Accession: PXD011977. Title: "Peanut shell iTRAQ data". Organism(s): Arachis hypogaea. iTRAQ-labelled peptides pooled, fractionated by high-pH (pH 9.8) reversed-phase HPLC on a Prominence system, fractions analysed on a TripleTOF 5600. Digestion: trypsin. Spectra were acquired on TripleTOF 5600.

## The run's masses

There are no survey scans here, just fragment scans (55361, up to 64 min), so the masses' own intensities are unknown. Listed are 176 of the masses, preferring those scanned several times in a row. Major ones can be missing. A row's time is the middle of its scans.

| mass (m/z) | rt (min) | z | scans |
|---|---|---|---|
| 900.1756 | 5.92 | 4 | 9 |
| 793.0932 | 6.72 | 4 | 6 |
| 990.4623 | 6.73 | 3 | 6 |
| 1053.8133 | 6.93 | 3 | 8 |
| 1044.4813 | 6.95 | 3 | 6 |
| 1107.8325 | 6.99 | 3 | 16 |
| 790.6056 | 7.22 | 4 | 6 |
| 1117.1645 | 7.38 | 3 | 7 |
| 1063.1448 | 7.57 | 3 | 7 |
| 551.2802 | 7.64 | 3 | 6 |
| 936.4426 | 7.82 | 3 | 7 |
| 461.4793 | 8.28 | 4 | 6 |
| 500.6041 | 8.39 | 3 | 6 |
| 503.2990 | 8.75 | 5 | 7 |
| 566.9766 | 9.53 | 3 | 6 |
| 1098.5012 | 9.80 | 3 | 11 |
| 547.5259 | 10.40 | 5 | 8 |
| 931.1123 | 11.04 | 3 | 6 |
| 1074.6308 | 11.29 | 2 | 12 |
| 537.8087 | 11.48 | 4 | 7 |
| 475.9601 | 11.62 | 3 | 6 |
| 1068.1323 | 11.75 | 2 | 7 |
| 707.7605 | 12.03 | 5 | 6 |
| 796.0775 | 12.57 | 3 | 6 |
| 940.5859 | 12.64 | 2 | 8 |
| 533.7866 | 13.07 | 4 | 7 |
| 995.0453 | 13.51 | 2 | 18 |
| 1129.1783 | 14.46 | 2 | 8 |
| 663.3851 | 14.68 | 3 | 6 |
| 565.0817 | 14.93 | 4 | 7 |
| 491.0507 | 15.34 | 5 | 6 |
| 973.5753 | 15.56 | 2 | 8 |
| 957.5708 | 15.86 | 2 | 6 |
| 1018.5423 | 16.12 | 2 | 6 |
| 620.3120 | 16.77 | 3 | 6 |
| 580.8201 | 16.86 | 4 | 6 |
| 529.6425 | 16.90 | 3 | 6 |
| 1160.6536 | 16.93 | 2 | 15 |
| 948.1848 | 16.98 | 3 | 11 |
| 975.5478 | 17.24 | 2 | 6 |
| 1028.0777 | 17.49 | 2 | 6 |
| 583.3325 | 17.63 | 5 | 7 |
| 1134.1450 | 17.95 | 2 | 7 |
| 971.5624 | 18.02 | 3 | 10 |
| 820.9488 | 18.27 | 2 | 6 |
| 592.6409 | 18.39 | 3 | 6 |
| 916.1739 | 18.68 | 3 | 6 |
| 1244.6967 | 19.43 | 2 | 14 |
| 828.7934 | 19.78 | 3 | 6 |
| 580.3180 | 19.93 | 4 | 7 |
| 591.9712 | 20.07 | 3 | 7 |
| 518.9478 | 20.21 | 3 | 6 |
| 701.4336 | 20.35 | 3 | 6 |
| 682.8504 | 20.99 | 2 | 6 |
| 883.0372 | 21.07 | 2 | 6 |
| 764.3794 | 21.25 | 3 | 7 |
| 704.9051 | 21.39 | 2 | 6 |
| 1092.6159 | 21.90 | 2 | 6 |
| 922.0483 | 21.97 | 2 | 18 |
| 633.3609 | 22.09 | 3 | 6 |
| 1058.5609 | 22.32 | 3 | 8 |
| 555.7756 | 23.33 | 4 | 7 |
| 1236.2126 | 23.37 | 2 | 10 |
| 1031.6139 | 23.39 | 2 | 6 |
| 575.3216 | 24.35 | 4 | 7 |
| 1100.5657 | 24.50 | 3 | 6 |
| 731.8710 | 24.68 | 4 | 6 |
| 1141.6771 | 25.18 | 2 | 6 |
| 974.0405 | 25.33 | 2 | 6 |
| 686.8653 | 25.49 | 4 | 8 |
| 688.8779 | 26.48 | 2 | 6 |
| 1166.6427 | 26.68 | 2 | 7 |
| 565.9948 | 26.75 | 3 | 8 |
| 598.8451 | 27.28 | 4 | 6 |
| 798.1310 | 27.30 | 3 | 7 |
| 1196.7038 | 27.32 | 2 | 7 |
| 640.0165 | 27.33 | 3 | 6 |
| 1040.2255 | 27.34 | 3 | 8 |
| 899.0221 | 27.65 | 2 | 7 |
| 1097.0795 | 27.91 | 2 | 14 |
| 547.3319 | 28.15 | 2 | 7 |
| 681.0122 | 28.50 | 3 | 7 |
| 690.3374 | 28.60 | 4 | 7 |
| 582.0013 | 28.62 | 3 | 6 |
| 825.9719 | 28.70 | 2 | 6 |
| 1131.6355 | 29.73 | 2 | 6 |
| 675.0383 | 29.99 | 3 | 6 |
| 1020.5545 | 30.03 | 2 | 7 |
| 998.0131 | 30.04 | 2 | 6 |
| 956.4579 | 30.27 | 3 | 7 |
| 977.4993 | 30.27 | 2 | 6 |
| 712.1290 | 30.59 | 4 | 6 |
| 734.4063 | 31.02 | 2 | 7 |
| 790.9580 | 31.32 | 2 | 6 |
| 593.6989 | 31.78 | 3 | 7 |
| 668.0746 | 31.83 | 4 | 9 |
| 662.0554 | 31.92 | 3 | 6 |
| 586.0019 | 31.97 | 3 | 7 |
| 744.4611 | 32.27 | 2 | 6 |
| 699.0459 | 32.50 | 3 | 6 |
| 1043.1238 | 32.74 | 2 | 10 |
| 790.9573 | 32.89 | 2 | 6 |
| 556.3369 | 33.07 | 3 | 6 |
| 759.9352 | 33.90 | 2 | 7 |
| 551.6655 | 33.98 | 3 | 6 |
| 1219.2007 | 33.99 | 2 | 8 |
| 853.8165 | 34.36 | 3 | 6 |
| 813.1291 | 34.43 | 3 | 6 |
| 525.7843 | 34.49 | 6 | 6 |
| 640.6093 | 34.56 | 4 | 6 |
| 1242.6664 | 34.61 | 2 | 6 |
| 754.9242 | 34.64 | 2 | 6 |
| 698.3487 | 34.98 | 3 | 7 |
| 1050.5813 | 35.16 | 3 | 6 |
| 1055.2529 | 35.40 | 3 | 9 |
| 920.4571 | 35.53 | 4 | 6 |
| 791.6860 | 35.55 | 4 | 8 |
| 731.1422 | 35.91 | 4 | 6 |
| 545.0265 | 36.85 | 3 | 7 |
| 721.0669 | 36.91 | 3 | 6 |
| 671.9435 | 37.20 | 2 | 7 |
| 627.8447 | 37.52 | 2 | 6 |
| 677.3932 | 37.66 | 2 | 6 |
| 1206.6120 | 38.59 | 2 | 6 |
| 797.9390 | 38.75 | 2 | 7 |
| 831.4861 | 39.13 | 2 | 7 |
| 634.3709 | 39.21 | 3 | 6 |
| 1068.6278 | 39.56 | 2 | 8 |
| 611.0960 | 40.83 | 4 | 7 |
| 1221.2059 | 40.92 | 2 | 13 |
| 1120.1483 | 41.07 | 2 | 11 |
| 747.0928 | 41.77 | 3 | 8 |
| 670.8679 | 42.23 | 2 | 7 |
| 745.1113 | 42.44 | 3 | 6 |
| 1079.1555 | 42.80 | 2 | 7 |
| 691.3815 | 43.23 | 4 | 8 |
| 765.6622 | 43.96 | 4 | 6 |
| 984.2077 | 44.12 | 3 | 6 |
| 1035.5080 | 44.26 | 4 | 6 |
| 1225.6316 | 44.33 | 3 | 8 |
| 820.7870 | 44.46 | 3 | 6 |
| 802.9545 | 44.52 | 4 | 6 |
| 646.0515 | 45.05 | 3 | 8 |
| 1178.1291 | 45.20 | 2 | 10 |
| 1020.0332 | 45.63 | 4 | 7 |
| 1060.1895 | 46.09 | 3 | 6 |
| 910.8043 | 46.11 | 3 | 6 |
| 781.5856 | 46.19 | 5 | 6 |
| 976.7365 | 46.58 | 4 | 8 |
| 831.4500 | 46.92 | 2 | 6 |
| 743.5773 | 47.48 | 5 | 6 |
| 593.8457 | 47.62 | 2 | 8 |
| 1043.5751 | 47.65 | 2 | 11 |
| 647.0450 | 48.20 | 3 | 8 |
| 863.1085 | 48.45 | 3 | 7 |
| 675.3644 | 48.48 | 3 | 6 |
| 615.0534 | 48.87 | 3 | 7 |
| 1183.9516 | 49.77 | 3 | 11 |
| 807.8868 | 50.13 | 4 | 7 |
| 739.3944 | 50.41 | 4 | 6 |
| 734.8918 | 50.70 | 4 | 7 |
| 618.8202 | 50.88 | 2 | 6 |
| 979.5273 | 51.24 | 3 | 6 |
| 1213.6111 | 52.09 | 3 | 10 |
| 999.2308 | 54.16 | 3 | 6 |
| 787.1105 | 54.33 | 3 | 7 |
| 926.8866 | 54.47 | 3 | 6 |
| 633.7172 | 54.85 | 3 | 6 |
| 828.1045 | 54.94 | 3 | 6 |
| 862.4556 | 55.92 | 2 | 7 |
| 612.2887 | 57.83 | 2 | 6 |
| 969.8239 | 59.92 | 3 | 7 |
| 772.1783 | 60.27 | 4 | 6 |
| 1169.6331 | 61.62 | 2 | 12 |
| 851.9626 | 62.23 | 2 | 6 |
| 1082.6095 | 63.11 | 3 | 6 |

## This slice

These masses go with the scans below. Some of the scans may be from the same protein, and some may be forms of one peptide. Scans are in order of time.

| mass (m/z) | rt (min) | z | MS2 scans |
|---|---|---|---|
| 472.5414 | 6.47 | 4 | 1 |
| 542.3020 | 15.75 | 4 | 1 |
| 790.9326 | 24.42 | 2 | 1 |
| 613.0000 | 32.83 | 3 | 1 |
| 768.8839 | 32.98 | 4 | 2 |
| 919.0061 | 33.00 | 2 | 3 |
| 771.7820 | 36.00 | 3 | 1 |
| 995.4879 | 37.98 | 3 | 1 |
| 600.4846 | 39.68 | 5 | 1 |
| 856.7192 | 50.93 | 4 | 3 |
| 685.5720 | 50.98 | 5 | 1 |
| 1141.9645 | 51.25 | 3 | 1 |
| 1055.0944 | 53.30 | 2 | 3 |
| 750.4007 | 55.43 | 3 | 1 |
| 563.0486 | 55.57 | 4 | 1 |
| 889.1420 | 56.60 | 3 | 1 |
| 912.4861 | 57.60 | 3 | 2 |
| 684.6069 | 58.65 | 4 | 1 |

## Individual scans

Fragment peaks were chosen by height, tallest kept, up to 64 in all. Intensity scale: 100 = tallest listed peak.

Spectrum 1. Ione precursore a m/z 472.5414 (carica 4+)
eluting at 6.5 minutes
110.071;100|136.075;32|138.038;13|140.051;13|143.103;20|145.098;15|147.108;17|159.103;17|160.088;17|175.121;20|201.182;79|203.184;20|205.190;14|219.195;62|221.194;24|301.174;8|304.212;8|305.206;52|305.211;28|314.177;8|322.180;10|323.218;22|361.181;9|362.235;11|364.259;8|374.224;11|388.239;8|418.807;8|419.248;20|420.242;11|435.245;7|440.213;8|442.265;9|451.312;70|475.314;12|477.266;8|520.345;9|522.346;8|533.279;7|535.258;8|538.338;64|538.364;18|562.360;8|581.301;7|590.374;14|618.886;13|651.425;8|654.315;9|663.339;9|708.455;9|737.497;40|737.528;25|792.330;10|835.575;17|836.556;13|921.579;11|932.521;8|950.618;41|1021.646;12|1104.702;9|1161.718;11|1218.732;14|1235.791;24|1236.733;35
Interpretation: (+304.21)-K(+304.21)VNATGGLSK(+304.21) 99%
Source protein: AMP-dependent synthetase/ligase domain-containing protein (Ahy_A07g035595, A0A445CEB1)
Fragment matches: 305.211 (cleaved tag) | 451.312 (y1) | 520.345 (y2-H2O) | 538.338 (y2) | 590.374 (b6 2+) | 618.886 (b7 2+) | 651.425 (y3) | 708.455 (y4) | 737.528 (b1) | 950.618 (b3) | 1021.646 (b4) | 1104.702 (b5-H2O) | 1161.718 (b6-H2O) | 1218.732 (b7-H2O) | 1236.733 (b7)

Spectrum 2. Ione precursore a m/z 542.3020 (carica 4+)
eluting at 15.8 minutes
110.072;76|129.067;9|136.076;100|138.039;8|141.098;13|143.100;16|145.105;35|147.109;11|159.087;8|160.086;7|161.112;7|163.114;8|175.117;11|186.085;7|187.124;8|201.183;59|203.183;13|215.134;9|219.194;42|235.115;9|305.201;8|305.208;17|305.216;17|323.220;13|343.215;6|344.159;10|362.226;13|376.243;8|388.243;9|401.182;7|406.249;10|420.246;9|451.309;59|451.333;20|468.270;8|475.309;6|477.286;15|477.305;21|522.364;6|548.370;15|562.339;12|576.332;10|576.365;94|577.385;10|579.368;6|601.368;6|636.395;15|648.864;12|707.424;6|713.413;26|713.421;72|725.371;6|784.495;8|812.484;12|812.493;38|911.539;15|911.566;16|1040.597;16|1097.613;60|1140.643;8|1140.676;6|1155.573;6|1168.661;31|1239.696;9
Interpretation: (+304.21)-TAVHVVEGAAGYAGQK(+304.21) 99%
Source protein: Seed biotin-containing protein SBP65 (Ahy_A08g039893, A0A445BXM6)
Fragment matches: 110.072 (imm H) | 129.067 (int GA) | 136.076 (imm Y) | 186.085 (int GQ) | 477.305 (b2) | 548.370 (a3) | 562.339 (y2-NH3) | 576.365 (b3) | 579.368 (y2) | 636.395 (y3) | 648.864 (b11 2+) | 707.424 (y4) | 713.421 (b4) | 784.495 (a5) | 812.493 (b5) | 911.566 (b6) | 1040.597 (b7) | 1097.613 (b8) | 1168.661 (b9) | 1239.696 (b10)

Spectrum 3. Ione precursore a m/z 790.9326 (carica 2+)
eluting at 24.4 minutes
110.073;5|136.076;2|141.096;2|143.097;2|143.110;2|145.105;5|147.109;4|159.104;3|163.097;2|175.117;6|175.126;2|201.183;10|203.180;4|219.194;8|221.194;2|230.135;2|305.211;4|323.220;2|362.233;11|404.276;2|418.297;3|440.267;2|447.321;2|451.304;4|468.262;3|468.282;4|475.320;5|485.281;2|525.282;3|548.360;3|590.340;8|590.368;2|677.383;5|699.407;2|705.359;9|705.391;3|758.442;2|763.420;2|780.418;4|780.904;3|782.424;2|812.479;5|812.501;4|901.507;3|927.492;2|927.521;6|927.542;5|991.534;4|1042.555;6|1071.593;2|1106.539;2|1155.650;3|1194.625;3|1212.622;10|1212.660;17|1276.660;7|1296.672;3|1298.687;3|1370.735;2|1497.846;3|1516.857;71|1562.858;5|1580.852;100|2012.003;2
Interpretation: (+304.21)-GIDDIM(+15.99)VSLAAR 90%
Source protein: Ferredoxin--NADP reductase, chloroplastic (Ahy_A01g003976, A0A445EUV7)
Fragment matches: 175.117 (y1) | 305.211 (cleaved tag) | 362.233 (b1) | 447.321 (a2) | 475.320 (b2) | 590.340 (b3) | 699.407 (y7-CH4SO) | 705.359 (b4) | 763.420 (y7) | 782.424 (precursor-NH3 2+) | 927.521 (y9-CH4SO) | 991.534 (y9) | 1106.539 (y10) | 1580.852 (precursor)

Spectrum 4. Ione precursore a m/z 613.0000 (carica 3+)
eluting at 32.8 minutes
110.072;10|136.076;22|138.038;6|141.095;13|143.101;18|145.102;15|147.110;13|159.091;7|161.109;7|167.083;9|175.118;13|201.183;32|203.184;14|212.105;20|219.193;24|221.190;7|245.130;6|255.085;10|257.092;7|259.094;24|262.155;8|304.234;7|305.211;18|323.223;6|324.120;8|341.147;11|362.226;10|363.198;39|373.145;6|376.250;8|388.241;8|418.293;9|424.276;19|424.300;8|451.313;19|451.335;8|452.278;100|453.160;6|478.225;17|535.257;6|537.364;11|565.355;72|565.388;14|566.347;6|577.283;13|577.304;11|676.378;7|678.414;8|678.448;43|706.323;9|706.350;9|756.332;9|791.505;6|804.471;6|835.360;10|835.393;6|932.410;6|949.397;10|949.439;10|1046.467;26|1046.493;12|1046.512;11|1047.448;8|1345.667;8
Interpretation: (+304.21)-FIILPNEEVDTSR 99%
Source protein: Multicopper oxidase (Ahy_B09g099950, A0A444XV81)
Fragment matches: 175.118 (y1) | 262.155 (y2) | 305.211 (cleaved tag) | 341.147 (int PNE) | 363.198 (y3) | 452.278 (b1) | 478.225 (y4) | 537.364 (a2) | 565.355 (b2) | 577.304 (y5) | 678.448 (b3) | 706.350 (y6) | 835.393 (y7) | 932.410 (y8-NH3) | 949.439 (y8) | 1046.467 (y9)

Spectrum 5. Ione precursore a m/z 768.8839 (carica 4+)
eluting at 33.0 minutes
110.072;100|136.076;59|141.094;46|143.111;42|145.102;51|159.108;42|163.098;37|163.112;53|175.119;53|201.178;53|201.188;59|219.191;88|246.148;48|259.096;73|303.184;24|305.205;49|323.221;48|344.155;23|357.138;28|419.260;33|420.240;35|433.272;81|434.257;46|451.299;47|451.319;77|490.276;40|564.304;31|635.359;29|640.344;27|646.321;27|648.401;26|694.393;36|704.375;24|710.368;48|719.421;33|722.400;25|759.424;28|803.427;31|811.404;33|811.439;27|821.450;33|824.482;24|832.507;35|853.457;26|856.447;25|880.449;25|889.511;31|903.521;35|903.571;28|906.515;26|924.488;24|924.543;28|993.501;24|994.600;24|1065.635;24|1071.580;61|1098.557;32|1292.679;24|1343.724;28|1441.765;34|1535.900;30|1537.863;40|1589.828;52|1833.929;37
Interpretation: (+304.21)-QMASVNTSDEDFVAIRPEWTTVDR via the M+1 peak 70%; (+304.21)-QMASVN(+0.98)TSDEDFVAIRPEWTTVDR 10%
Source protein: CHD3-type chromatin-remodeling factor PICKLE (Ahy_B10g104574, A0A444X676), if the peptide is right
Fragment matches (top candidate): 175.119 (y1) | 433.272 (b1) | 564.304 (b2) | 635.359 (b3) | 704.375 (b4-H2O) | 803.427 (b5-H2O) | 821.450 (b5) | 1343.724 (y11) | 1589.828 (y13) | 1833.929 (y15)

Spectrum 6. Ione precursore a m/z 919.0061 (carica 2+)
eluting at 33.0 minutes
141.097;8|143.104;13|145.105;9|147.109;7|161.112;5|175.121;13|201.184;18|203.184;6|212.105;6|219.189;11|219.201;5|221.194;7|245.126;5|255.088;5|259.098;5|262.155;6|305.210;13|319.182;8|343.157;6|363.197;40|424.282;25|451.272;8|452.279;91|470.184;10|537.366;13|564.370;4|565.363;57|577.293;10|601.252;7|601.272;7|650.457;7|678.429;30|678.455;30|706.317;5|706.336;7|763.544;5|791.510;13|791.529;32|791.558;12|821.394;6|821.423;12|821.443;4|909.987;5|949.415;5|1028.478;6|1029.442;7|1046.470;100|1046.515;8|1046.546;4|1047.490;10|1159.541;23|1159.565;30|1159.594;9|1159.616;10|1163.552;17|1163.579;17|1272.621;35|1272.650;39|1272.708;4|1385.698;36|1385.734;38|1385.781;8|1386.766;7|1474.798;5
The same neutral mass as scan 4, in a different charge state and at about the same time. Recurring here: that scan's b2, b3, y1, y2, y3, y5, y6 and y9.
Interpretation: (+304.21)-FIILPNEEVDTSR 99%
Source protein: Multicopper oxidase (Ahy_B09g099950, A0A444XV81)
Fragment matches: 175.121 (y1) | 245.126 (y2-NH3) | 262.155 (y2) | 305.210 (cleaved tag) | 363.197 (y3) | 424.282 (a1) | 452.279 (b1) | 537.366 (a2) | 565.363 (b2) | 577.293 (y5) | 650.457 (a3) | 678.455 (b3) | 706.336 (y6) | 791.529 (b4) | 909.987 (precursor-H2O 2+) | 949.415 (y8) | 1028.478 (y9-H2O) | 1029.442 (y9-NH3) | 1046.470 (y9) | 1159.565 (y10) | 1272.650 (y11) | 1385.734 (y12) | 1474.798 (b10)

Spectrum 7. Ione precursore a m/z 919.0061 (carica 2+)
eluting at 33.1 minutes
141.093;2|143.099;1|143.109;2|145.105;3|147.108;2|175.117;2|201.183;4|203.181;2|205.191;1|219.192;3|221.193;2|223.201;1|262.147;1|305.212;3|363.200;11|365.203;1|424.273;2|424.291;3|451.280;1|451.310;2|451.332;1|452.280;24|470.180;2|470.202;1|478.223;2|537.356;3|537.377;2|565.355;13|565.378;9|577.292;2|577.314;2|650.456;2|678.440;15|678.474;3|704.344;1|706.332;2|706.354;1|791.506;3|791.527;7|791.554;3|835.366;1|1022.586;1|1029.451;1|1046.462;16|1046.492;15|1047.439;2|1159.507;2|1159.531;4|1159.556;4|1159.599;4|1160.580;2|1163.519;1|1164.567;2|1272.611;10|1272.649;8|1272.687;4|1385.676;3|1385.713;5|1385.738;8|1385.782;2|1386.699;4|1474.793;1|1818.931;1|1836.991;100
Same precursor as scan 6 and at about the same time. Recurring here: scan 6's y1, y3, y5, y6, y9, y10, y11 and y12.
Interpretation: (+304.21)-FIILPNEEVDTSR 99%
Source protein: Multicopper oxidase (Ahy_B09g099950, A0A444XV81)
Fragment matches: 175.117 (y1) | 262.147 (y2) | 305.212 (cleaved tag) | 363.200 (y3) | 424.291 (a1) | 452.280 (b1) | 478.223 (y4) | 537.377 (a2) | 565.355 (b2) | 577.292 (y5) | 650.456 (a3) | 678.440 (b3) | 706.332 (y6) | 791.527 (b4) | 835.366 (y7) | 1029.451 (y9-NH3) | 1046.462 (y9) | 1159.556 (y10) | 1272.649 (y11) | 1385.738 (y12) | 1474.793 (b10) | 1836.991 (precursor)

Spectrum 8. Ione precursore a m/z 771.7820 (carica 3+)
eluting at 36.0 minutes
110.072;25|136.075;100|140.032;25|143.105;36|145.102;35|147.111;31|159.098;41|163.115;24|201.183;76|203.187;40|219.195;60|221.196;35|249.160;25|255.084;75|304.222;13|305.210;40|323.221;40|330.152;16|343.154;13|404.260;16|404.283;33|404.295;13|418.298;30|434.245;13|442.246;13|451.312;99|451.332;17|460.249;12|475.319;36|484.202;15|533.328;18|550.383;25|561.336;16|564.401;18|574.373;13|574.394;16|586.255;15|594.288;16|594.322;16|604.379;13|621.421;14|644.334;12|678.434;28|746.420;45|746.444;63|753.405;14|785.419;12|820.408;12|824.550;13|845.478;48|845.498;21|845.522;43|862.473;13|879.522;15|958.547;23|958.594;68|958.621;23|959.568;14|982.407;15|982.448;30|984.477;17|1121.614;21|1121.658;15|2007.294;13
Interpretation: (+304.21)-VAVGDVIYIEANSGAVK(+304.21) 99%
Source protein: RuvB-like helicase (Ahy_B09g094897, A0A444XCD3)
Fragment matches: 136.075 (imm Y) | 404.283 (b1) | 451.312 (y1) | 475.319 (b2) | 550.383 (y2) | 574.394 (b3) | 621.421 (y3) | 678.434 (y4) | 746.444 (b5) | 845.498 (b6) | 879.522 (y6) | 958.594 (b7) | 1121.658 (b8)

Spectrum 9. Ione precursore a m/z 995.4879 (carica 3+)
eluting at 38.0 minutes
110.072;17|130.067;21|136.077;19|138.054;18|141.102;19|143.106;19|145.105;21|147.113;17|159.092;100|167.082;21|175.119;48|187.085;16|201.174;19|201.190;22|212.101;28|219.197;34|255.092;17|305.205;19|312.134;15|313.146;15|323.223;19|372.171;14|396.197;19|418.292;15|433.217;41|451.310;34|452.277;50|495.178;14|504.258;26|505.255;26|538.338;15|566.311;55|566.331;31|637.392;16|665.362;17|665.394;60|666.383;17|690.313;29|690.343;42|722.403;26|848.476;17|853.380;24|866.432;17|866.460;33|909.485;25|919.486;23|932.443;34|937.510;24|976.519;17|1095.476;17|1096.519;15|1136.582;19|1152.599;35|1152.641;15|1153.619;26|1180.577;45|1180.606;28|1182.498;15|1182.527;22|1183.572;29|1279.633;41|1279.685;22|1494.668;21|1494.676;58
Interpretation: (+304.21)-FNVGGSAGWVPNPSQSYNQWAGSNR 99%
Source protein: Phytocyanin domain-containing protein (Ahy_A03g014620, A0A445DYH3)
Fragment matches: 136.077 (imm Y) | 159.092 (imm W) | 175.119 (y1) | 212.101 (int PN) | 433.217 (y4) | 452.277 (b1) | 504.258 (y5) | 538.338 (a2) | 566.331 (b2) | 637.392 (a3) | 665.394 (b3) | 690.313 (y12-H2O 2+) | 690.343 (y6) | 722.403 (b4) | 853.380 (y15 2+) | 866.460 (b6) | 919.486 (b7-H2O) | 932.443 (y8) | 937.510 (b7) | 976.519 (b8-H2O) | 1095.476 (y9) | 1180.606 (b9) | 1182.527 (y10) | 1279.685 (b10) | 1494.676 (y13)

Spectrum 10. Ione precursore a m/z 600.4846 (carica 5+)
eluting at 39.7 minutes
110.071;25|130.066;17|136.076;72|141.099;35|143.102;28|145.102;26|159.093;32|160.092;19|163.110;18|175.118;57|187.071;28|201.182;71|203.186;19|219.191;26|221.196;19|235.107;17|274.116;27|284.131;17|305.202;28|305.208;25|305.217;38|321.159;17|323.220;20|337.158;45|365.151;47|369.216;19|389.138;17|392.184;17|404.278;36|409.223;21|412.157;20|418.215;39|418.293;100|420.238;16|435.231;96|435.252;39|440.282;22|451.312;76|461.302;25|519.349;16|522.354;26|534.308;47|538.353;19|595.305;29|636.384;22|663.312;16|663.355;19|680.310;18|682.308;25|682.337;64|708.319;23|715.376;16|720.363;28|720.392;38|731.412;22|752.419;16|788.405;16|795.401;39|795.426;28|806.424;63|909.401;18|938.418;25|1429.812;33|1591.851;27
Interpretation: (+304.21)-ITGDDAPGETWHMVFSTEGEVPYR 90%
Source protein: Ferredoxin--NADP reductase, chloroplastic (Ahy_A01g003976, A0A445EUV7)
Fragment matches: 110.071 (imm H) | 136.076 (imm Y) | 159.093 (imm W) | 175.118 (y1) | 321.159 (y2-NH3) | 418.215 (y3-NH3) | 418.293 (b1) | 435.231 (y3) | 519.349 (b2) | 534.308 (y4) | 663.355 (y5) | 720.363 (y6) | 788.405 (b5-H2O) | 806.424 (b5)

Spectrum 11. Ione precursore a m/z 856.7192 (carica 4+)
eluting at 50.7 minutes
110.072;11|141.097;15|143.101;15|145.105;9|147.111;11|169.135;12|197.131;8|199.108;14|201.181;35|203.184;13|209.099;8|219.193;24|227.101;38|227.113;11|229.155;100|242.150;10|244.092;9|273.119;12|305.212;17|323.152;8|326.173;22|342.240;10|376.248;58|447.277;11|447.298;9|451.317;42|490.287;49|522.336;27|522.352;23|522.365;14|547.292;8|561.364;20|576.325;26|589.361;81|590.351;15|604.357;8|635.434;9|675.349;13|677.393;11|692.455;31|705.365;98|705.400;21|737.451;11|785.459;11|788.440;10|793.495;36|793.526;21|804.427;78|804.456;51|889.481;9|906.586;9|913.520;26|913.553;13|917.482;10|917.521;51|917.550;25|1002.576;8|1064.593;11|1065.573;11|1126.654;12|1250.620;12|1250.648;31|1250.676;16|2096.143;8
Interpretation: (+304.21)-AAEEVIFGEPEVTTGAAGDLQQITGLAK(+304.21) 90%
Source protein: AAA+ ATPase domain-containing protein (Ahy_A03g010386, A0A445DM32)
Fragment matches: 242.150 (int GLA) | 244.092 (int AGD) | 305.212 (cleaved tag) | 376.248 (b1) | 447.277 (b2) | 451.317 (y1) | 522.352 (y2) | 576.325 (b3) | 635.434 (y3) | 692.455 (y4) | 705.365 (b4) | 793.495 (y5) | 804.427 (b5) | 906.586 (y6) | 917.521 (b6) | 1064.593 (b7) | 1250.648 (b9)

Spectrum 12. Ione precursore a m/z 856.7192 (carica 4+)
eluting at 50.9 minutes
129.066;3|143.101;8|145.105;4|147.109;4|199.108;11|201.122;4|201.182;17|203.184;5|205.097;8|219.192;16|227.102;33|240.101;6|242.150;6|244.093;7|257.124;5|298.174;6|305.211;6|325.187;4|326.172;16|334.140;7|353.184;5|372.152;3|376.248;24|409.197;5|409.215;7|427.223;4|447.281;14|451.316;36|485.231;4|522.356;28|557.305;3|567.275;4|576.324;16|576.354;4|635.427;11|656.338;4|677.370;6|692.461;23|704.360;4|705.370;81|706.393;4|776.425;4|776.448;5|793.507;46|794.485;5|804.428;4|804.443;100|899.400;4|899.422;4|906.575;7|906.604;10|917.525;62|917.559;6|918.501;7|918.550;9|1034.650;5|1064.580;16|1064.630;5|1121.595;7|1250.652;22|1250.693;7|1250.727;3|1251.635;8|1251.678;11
Same precursor as scan 11 and at about the same time. Shared peaks include that scan's b7, b9, y1, y2, y3, y4, y5 and y6.
Interpretation: (+304.21)-AAEEVIFGEPEVTTGAAGDLQQITGLAK(+304.21) 99%
Source protein: AAA+ ATPase domain-containing protein (Ahy_A03g010386, A0A445DM32)
Fragment matches: 129.066 (int GA) | 199.108 (int EP-CO) | 201.122 (int VT) | 205.097 (int FG) | 227.102 (int EP) | 242.150 (int LQ) | 244.093 (int AGD) | 257.124 (int QQ) | 305.211 (cleaved tag) | 326.172 (int PEV) | 334.140 (int FGE) | 376.248 (b1) | 447.281 (b2) | 451.316 (y1) | 485.231 (int DLQQ) | 522.356 (y2) | 576.324 (b3) | 635.427 (y3) | 677.370 (a4) | 692.461 (y4) | 705.370 (b4) | 776.448 (a5) | 793.507 (y5) | 804.443 (b5) | 906.604 (y6) | 917.525 (b6) | 1034.650 (y7) | 1064.580 (b7) | 1121.595 (b8) | 1250.652 (b9)

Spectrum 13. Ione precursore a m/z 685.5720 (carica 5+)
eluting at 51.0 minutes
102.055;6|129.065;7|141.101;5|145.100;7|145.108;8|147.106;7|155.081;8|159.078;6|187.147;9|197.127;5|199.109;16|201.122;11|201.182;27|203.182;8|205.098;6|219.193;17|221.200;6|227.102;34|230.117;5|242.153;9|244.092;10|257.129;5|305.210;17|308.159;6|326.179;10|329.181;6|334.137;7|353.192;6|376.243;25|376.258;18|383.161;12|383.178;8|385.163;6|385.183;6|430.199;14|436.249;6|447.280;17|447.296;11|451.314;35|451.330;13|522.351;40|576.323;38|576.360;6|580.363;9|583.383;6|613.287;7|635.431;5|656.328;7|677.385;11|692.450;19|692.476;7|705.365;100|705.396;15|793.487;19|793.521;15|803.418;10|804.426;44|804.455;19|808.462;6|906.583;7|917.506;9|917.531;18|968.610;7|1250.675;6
The same neutral mass as scan 11, in a different charge state and at about the same time. The peaks in common include that scan's b5, b6, b9, y1, y2, y3, y4 and y6.
Interpretation: (+304.21)-AAEEVIFGEPEVTTGAAGDLQQITGLAK(+304.21) 90%
Source protein: AAA+ ATPase domain-containing protein (Ahy_A03g010386, A0A445DM32)
Fragment matches: 102.055 (imm E) | 129.065 (int GA) | 201.122 (int VT) | 227.102 (int EP) | 244.092 (int AGD) | 305.210 (cleaved tag) | 334.137 (int FGE) | 376.243 (b1) | 447.280 (b2) | 451.314 (y1) | 522.351 (y2) | 576.323 (b3) | 635.431 (y3) | 692.450 (y4) | 705.365 (b4) | 793.521 (y5) | 804.426 (b5) | 906.583 (y6) | 917.531 (b6) | 1250.675 (b9)

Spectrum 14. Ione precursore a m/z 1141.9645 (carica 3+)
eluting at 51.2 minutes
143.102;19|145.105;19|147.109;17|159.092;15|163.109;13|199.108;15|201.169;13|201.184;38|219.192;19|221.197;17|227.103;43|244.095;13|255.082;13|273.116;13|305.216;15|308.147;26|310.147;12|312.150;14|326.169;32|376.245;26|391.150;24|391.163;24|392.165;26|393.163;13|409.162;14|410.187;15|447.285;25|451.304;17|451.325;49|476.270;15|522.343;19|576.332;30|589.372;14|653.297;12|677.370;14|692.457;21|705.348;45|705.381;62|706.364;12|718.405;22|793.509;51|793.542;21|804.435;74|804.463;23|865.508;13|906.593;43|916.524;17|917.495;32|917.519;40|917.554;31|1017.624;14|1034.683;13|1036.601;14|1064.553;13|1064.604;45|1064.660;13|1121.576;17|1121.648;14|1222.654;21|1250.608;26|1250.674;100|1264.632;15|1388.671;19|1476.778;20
Same neutral mass as scan 11, in a different charge state. Recurring here: scan 11's b5, b6, b7, b9, y1, y4, y5 and y6.
Interpretation: (+304.21)-AAEEVIFGEPEVTTGAAGDLQQITGLAK(+304.21) 90%
Source protein: AAA+ ATPase domain-containing protein (Ahy_A03g010386, A0A445DM32)
Fragment matches: 199.108 (int EP-CO) | 227.103 (int EP) | 244.095 (int AGD) | 326.169 (int PEV) | 376.245 (b1) | 447.285 (b2) | 451.325 (y1) | 576.332 (b3) | 692.457 (y4) | 705.381 (b4) | 793.509 (y5) | 804.435 (b5) | 865.508 (y15-H2O 2+) | 906.593 (y6) | 916.524 (y16-NH3 2+) | 917.519 (b6) | 1017.624 (y7-NH3) | 1036.601 (a7) | 1064.604 (b7) | 1250.674 (b9) | 1476.778 (b11)

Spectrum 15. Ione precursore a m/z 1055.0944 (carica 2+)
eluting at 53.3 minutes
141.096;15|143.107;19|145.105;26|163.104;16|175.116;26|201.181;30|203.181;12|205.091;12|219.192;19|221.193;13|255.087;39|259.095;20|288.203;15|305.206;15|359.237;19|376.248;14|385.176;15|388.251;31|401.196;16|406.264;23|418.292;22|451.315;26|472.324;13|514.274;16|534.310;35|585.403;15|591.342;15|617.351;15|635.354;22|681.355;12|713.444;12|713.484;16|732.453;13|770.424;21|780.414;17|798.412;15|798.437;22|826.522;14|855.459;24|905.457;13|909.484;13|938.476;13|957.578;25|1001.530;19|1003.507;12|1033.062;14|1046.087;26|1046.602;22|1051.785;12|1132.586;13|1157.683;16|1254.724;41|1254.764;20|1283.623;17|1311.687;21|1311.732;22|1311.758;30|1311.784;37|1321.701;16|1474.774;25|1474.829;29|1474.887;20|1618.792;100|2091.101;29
Interpretation: (+304.21)-TQTYGPAEMIQILAIR 99%
Source protein: RuvB-like helicase (Ahy_B09g094897, A0A444XCD3)
Fragment matches: 175.116 (y1) | 288.203 (y2) | 359.237 (y3) | 406.264 (b1) | 472.324 (y4) | 534.310 (b2) | 585.403 (y5) | 617.351 (b3-H2O) | 780.414 (b4-H2O) | 798.437 (b4) | 855.459 (b5) | 957.578 (y8) | 1046.087 (precursor-H2O 2+) | 1157.683 (y10) | 1254.724 (y11) | 1283.623 (b9) | 1311.758 (y12) | 1474.829 (y13)

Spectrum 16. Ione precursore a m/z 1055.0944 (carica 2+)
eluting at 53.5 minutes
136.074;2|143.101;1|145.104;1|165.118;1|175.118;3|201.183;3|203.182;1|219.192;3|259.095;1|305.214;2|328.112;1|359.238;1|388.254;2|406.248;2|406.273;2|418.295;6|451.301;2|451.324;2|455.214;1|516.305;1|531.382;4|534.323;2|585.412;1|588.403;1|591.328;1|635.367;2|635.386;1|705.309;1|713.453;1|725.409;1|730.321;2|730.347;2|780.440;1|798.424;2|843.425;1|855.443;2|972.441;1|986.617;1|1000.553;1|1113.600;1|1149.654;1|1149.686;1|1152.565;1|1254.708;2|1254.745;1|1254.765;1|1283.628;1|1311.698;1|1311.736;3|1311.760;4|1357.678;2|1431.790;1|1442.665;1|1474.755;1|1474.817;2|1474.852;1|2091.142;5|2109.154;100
Same precursor as scan 15 and at about the same time. The peaks in common include scan 15's b5, b9, y1, y3, y5, y11, y12 and y13.
Interpretation: (+304.21)-TQTYGPAEMIQILAIR 90%
Source protein: RuvB-like helicase (Ahy_B09g094897, A0A444XCD3)
Fragment matches: 136.074 (imm Y) | 175.118 (y1) | 359.238 (y3) | 516.305 (b2-H2O) | 534.323 (b2) | 585.412 (y5) | 635.367 (b3) | 713.453 (y6) | 798.424 (b4) | 855.443 (b5) | 1152.565 (b8) | 1254.708 (y11) | 1283.628 (b9) | 1311.736 (y12) | 1474.817 (y13) | 2109.154 (precursor)

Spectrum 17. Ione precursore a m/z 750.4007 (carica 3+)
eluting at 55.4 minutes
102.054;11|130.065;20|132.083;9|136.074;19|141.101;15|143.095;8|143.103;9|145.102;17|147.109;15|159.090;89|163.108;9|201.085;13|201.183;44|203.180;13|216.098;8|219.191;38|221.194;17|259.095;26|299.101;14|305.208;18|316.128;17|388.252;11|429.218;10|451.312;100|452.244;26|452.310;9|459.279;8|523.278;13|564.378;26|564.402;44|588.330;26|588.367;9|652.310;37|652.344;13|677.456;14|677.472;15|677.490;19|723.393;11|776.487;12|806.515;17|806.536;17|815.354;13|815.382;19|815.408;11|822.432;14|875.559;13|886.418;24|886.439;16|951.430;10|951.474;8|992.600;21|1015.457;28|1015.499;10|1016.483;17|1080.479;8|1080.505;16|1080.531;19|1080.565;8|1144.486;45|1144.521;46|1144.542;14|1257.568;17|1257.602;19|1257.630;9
Interpretation: (+304.21)-M(+15.99)AEYAEELWELLK(+304.21) 99%
Source protein: Ferredoxin--NADP reductase, chloroplastic (Ahy_A01g003976, A0A445EUV7)
Fragment matches: 102.054 (imm E) | 136.074 (imm Y) | 159.090 (imm W) | 305.208 (cleaved tag) | 451.312 (y1) | 452.244 (b1) | 459.279 (b2-CH4SO) | 523.278 (b2) | 564.402 (y2) | 652.310 (b3) | 677.490 (y3) | 806.536 (y4) | 815.382 (b4) | 886.418 (b5) | 992.600 (y5) | 1015.457 (b6) | 1080.505 (b7-CH4SO) | 1144.521 (b7) | 1257.602 (b8)

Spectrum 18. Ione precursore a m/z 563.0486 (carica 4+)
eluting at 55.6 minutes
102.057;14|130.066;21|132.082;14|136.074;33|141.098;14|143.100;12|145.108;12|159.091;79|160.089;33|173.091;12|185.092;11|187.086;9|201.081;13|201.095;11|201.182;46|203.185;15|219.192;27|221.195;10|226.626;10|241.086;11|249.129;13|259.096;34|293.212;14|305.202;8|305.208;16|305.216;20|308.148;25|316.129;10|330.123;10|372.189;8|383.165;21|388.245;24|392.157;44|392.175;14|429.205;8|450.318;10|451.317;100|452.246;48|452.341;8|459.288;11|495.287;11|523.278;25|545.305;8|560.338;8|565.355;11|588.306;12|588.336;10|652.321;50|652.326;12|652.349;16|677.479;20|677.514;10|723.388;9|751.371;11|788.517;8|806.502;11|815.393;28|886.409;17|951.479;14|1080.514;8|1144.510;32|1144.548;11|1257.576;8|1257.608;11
The same neutral mass as scan 17, at another charge and at about the same time. Recurring here: scan 17's b1, b2, b3, b4, b7, b8, y1 and y3.
Interpretation: (+304.21)-M(+15.99)AEYAEELWELLK(+304.21) 99%
Source protein: Ferredoxin--NADP reductase, chloroplastic (Ahy_A01g003976, A0A445EUV7)
Fragment matches: 136.074 (imm Y) | 159.091 (imm W) | 451.317 (y1) | 452.246 (b1) | 459.288 (b2-CH4SO) | 495.287 (a2) | 523.278 (b2) | 652.326 (b3) | 677.479 (y3) | 788.517 (y4-H2O) | 815.393 (b4) | 1080.514 (b7-CH4SO) | 1144.510 (b7) | 1257.608 (b8)

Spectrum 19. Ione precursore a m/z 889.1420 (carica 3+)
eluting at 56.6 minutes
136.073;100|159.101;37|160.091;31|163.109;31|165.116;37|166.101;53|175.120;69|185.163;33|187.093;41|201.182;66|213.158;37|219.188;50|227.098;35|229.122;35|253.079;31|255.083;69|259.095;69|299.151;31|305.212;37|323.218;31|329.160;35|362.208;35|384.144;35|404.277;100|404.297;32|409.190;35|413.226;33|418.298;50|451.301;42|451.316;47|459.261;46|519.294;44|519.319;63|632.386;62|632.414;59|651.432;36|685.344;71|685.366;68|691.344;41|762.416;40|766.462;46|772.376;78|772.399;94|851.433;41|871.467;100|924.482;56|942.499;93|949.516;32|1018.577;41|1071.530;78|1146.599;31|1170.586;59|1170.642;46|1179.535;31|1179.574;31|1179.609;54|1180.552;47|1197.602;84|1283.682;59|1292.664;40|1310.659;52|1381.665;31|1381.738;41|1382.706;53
Interpretation: (+304.21)-VDLYEN(+0.98)GTIAIVEAVSPELGNR via the M+1 peak 90%
Source protein: AAA+ ATPase domain-containing protein (Ahy_A03g010386, A0A445DM32)
Fragment matches: 136.073 (imm Y) | 175.120 (y1) | 305.212 (cleaved tag) | 329.160 (y3-NH3) | 404.277 (b1) | 459.261 (y4) | 632.386 (b3) | 685.366 (y6) | 772.399 (y7) | 871.467 (y8) | 924.482 (b5) | 942.499 (y9) | 1071.530 (y10) | 1170.586 (y11) | 1179.574 (b8-H2O) | 1180.552 (b8-NH3) | 1197.602 (b8) | 1283.682 (y12) | 1292.664 (b9-H2O) | 1310.659 (b9) | 1381.738 (b10)

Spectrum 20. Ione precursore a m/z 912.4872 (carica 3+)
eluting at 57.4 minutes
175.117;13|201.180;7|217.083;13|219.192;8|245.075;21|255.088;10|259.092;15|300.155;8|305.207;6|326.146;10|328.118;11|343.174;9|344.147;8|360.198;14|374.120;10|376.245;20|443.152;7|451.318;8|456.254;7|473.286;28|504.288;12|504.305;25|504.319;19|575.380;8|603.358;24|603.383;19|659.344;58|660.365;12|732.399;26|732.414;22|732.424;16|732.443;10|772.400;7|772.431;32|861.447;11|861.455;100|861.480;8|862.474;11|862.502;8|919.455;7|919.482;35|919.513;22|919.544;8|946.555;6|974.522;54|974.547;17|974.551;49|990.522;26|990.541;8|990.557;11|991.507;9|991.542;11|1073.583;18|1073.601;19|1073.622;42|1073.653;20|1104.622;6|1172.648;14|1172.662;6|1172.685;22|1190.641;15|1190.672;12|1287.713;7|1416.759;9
Interpretation: (+304.21)-AQVEELVVDEESLAFLGEIGQR 99%
Source protein: RuvB-like helicase (Ahy_B09g094897, A0A444XCD3)
Fragment matches: 175.117 (y1) | 217.083 (int ES) | 245.075 (int DE) | 259.092 (int EE) | 300.155 (int LGE) | 343.174 (y3-NH3) | 344.147 (int VDE) | 360.198 (y3) | 374.120 (int DEE) | 376.245 (b1) | 456.254 (y4-NH3) | 473.286 (y4) | 504.305 (b2) | 575.380 (a3) | 603.383 (b3) | 659.344 (y6) | 732.424 (b4) | 772.431 (y7) | 861.455 (b5) | 919.513 (y8) | 946.555 (a6) | 974.547 (b6) | 990.541 (y9) | 1073.622 (b7) | 1172.648 (y11-H2O) | 1172.685 (b8) | 1190.641 (y11) | 1287.713 (b9) | 1416.759 (b10)

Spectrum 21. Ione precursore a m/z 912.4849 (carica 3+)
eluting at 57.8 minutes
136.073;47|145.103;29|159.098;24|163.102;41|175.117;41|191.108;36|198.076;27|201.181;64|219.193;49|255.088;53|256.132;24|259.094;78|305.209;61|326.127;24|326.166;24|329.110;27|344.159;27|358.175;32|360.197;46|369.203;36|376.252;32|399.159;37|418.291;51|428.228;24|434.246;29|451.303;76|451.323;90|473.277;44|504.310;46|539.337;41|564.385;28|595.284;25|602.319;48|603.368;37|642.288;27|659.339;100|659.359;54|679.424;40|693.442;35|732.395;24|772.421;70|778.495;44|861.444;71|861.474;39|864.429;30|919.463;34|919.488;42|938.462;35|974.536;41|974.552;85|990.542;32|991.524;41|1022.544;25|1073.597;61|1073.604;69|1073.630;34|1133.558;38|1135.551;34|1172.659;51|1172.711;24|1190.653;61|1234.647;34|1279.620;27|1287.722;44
Same precursor as scan 20 and at about the same time. Shared peaks include scan 20's b9, y1, y3, y4, y6, y7, y9 and y11.
Interpretation: (+304.21)-AQVEELVVDEESLAFLGEIGQR 99%
Source protein: RuvB-like helicase (Ahy_B09g094897, A0A444XCD3)
Fragment matches: 175.117 (y1) | 305.209 (cleaved tag) | 360.197 (y3) | 376.252 (b1) | 473.277 (y4) | 504.310 (b2) | 602.319 (y5) | 603.368 (b3) | 659.339 (y6) | 772.421 (y7) | 861.474 (b5) | 919.488 (y8) | 974.552 (b6) | 990.542 (y9) | 1073.604 (b7) | 1172.659 (y11-H2O) | 1190.653 (y11) | 1287.722 (b9)

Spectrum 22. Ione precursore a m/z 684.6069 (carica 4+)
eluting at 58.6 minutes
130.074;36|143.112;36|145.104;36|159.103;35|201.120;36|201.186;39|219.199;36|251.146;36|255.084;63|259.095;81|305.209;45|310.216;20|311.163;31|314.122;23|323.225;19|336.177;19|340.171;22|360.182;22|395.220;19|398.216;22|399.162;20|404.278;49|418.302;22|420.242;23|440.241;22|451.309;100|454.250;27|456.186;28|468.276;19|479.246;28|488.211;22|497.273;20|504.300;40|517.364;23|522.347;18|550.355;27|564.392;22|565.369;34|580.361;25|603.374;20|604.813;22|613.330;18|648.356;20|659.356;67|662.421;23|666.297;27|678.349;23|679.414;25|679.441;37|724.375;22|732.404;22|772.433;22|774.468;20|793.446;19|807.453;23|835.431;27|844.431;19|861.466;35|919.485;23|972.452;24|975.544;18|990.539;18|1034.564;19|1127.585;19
Same neutral mass as scan 21, in a different charge state. Recurring here: scan 21's b2, b3, b5, y7, y8 and y9.
Interpretation: (+304.21)-AQVEELVVDEESLAFLGEIGQR 90%
Source protein: RuvB-like helicase (Ahy_B09g094897, A0A444XCD3)
Fragment matches: 504.300 (b2) | 603.374 (b3) | 659.356 (y6) | 772.433 (y7) | 844.431 (b5-NH3) | 861.466 (b5) | 919.485 (y8) | 990.539 (y9)

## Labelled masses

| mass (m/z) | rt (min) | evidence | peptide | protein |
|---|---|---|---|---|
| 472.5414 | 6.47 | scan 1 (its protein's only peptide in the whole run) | (+304.21)-K(+304.21)VNATGGLSK(+304.21) | AMP-dependent synthetase/ligase domain-containing protein (A0A445CEB1) (rests on one peptide) |
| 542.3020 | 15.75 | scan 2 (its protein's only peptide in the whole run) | (+304.21)-TAVHVVEGAAGYAGQK(+304.21) | Seed biotin-containing protein SBP65 (A0A445BXM6) (rests on one peptide) |
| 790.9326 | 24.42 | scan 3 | (+304.21)-GIDDIM(+15.99)VSLAAR | Ferredoxin--NADP reductase, chloroplastic (A0A445EUV7) |
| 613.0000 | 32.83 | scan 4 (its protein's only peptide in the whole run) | (+304.21)-FIILPNEEVDTSR | Multicopper oxidase (A0A444XV81) (rests on one peptide) |
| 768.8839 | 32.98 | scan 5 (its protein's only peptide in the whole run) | (+304.21)-QMASVNTSDEDFVAIRPEWTTVDR via the M+1 peak (uncertain) | CHD3-type chromatin-remodeling factor PICKLE (A0A444X676), if the peptide is right (rests on one peptide) |
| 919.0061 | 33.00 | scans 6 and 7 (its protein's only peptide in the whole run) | (+304.21)-FIILPNEEVDTSR | Multicopper oxidase (A0A444XV81) (rests on one peptide) |
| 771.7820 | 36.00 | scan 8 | (+304.21)-VAVGDVIYIEANSGAVK(+304.21) | RuvB-like helicase (A0A444XCD3) |
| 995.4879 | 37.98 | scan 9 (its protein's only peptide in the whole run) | (+304.21)-FNVGGSAGWVPNPSQSYNQWAGSNR | Phytocyanin domain-containing protein (A0A445DYH3) (rests on one peptide) |
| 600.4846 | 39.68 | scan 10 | (+304.21)-ITGDDAPGETWHMVFSTEGEVPYR | Ferredoxin--NADP reductase, chloroplastic (A0A445EUV7) |
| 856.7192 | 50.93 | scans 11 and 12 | (+304.21)-AAEEVIFGEPEVTTGAAGDLQQITGLAK(+304.21) | AAA+ ATPase domain-containing protein (A0A445DM32) |
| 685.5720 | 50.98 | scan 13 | (+304.21)-AAEEVIFGEPEVTTGAAGDLQQITGLAK(+304.21) | AAA+ ATPase domain-containing protein (A0A445DM32) |
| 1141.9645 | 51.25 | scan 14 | (+304.21)-AAEEVIFGEPEVTTGAAGDLQQITGLAK(+304.21) | AAA+ ATPase domain-containing protein (A0A445DM32) |
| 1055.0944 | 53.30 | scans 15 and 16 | (+304.21)-TQTYGPAEMIQILAIR | RuvB-like helicase (A0A444XCD3) |
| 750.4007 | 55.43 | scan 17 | (+304.21)-M(+15.99)AEYAEELWELLK(+304.21) | Ferredoxin--NADP reductase, chloroplastic (A0A445EUV7) |
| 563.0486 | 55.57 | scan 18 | (+304.21)-M(+15.99)AEYAEELWELLK(+304.21) | Ferredoxin--NADP reductase, chloroplastic (A0A445EUV7) |
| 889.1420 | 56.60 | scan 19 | (+304.21)-VDLYEN(+0.98)GTIAIVEAVSPELGNR via the M+1 peak | AAA+ ATPase domain-containing protein (A0A445DM32) |
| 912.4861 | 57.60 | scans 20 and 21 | (+304.21)-AQVEELVVDEESLAFLGEIGQR | RuvB-like helicase (A0A444XCD3) |
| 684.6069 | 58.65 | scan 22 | (+304.21)-AQVEELVVDEESLAFLGEIGQR | RuvB-like helicase (A0A444XCD3) |

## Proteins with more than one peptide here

- Scans 3, 10, 17 and 18: 3 peptides of Ferredoxin--NADP reductase, chloroplastic (Ahy_A01g003976, A0A445EUV7). These scans cover residues 97-120, 300-312 and 329-340 of its 363 residues.
- Scans 8, 15, 16, 20, 21 and 22: 3 peptides of RuvB-like helicase (Ahy_B09g094897, A0A444XCD3). These scans cover residues 228-244 and 405-442 of its 498 residues.
- Scans 11, 12, 13, 14 and 19: 2 peptides of AAA+ ATPase domain-containing protein (Ahy_A03g010386, A0A445DM32). These scans cover residues 121-142 and 559-586 of its 700 residues.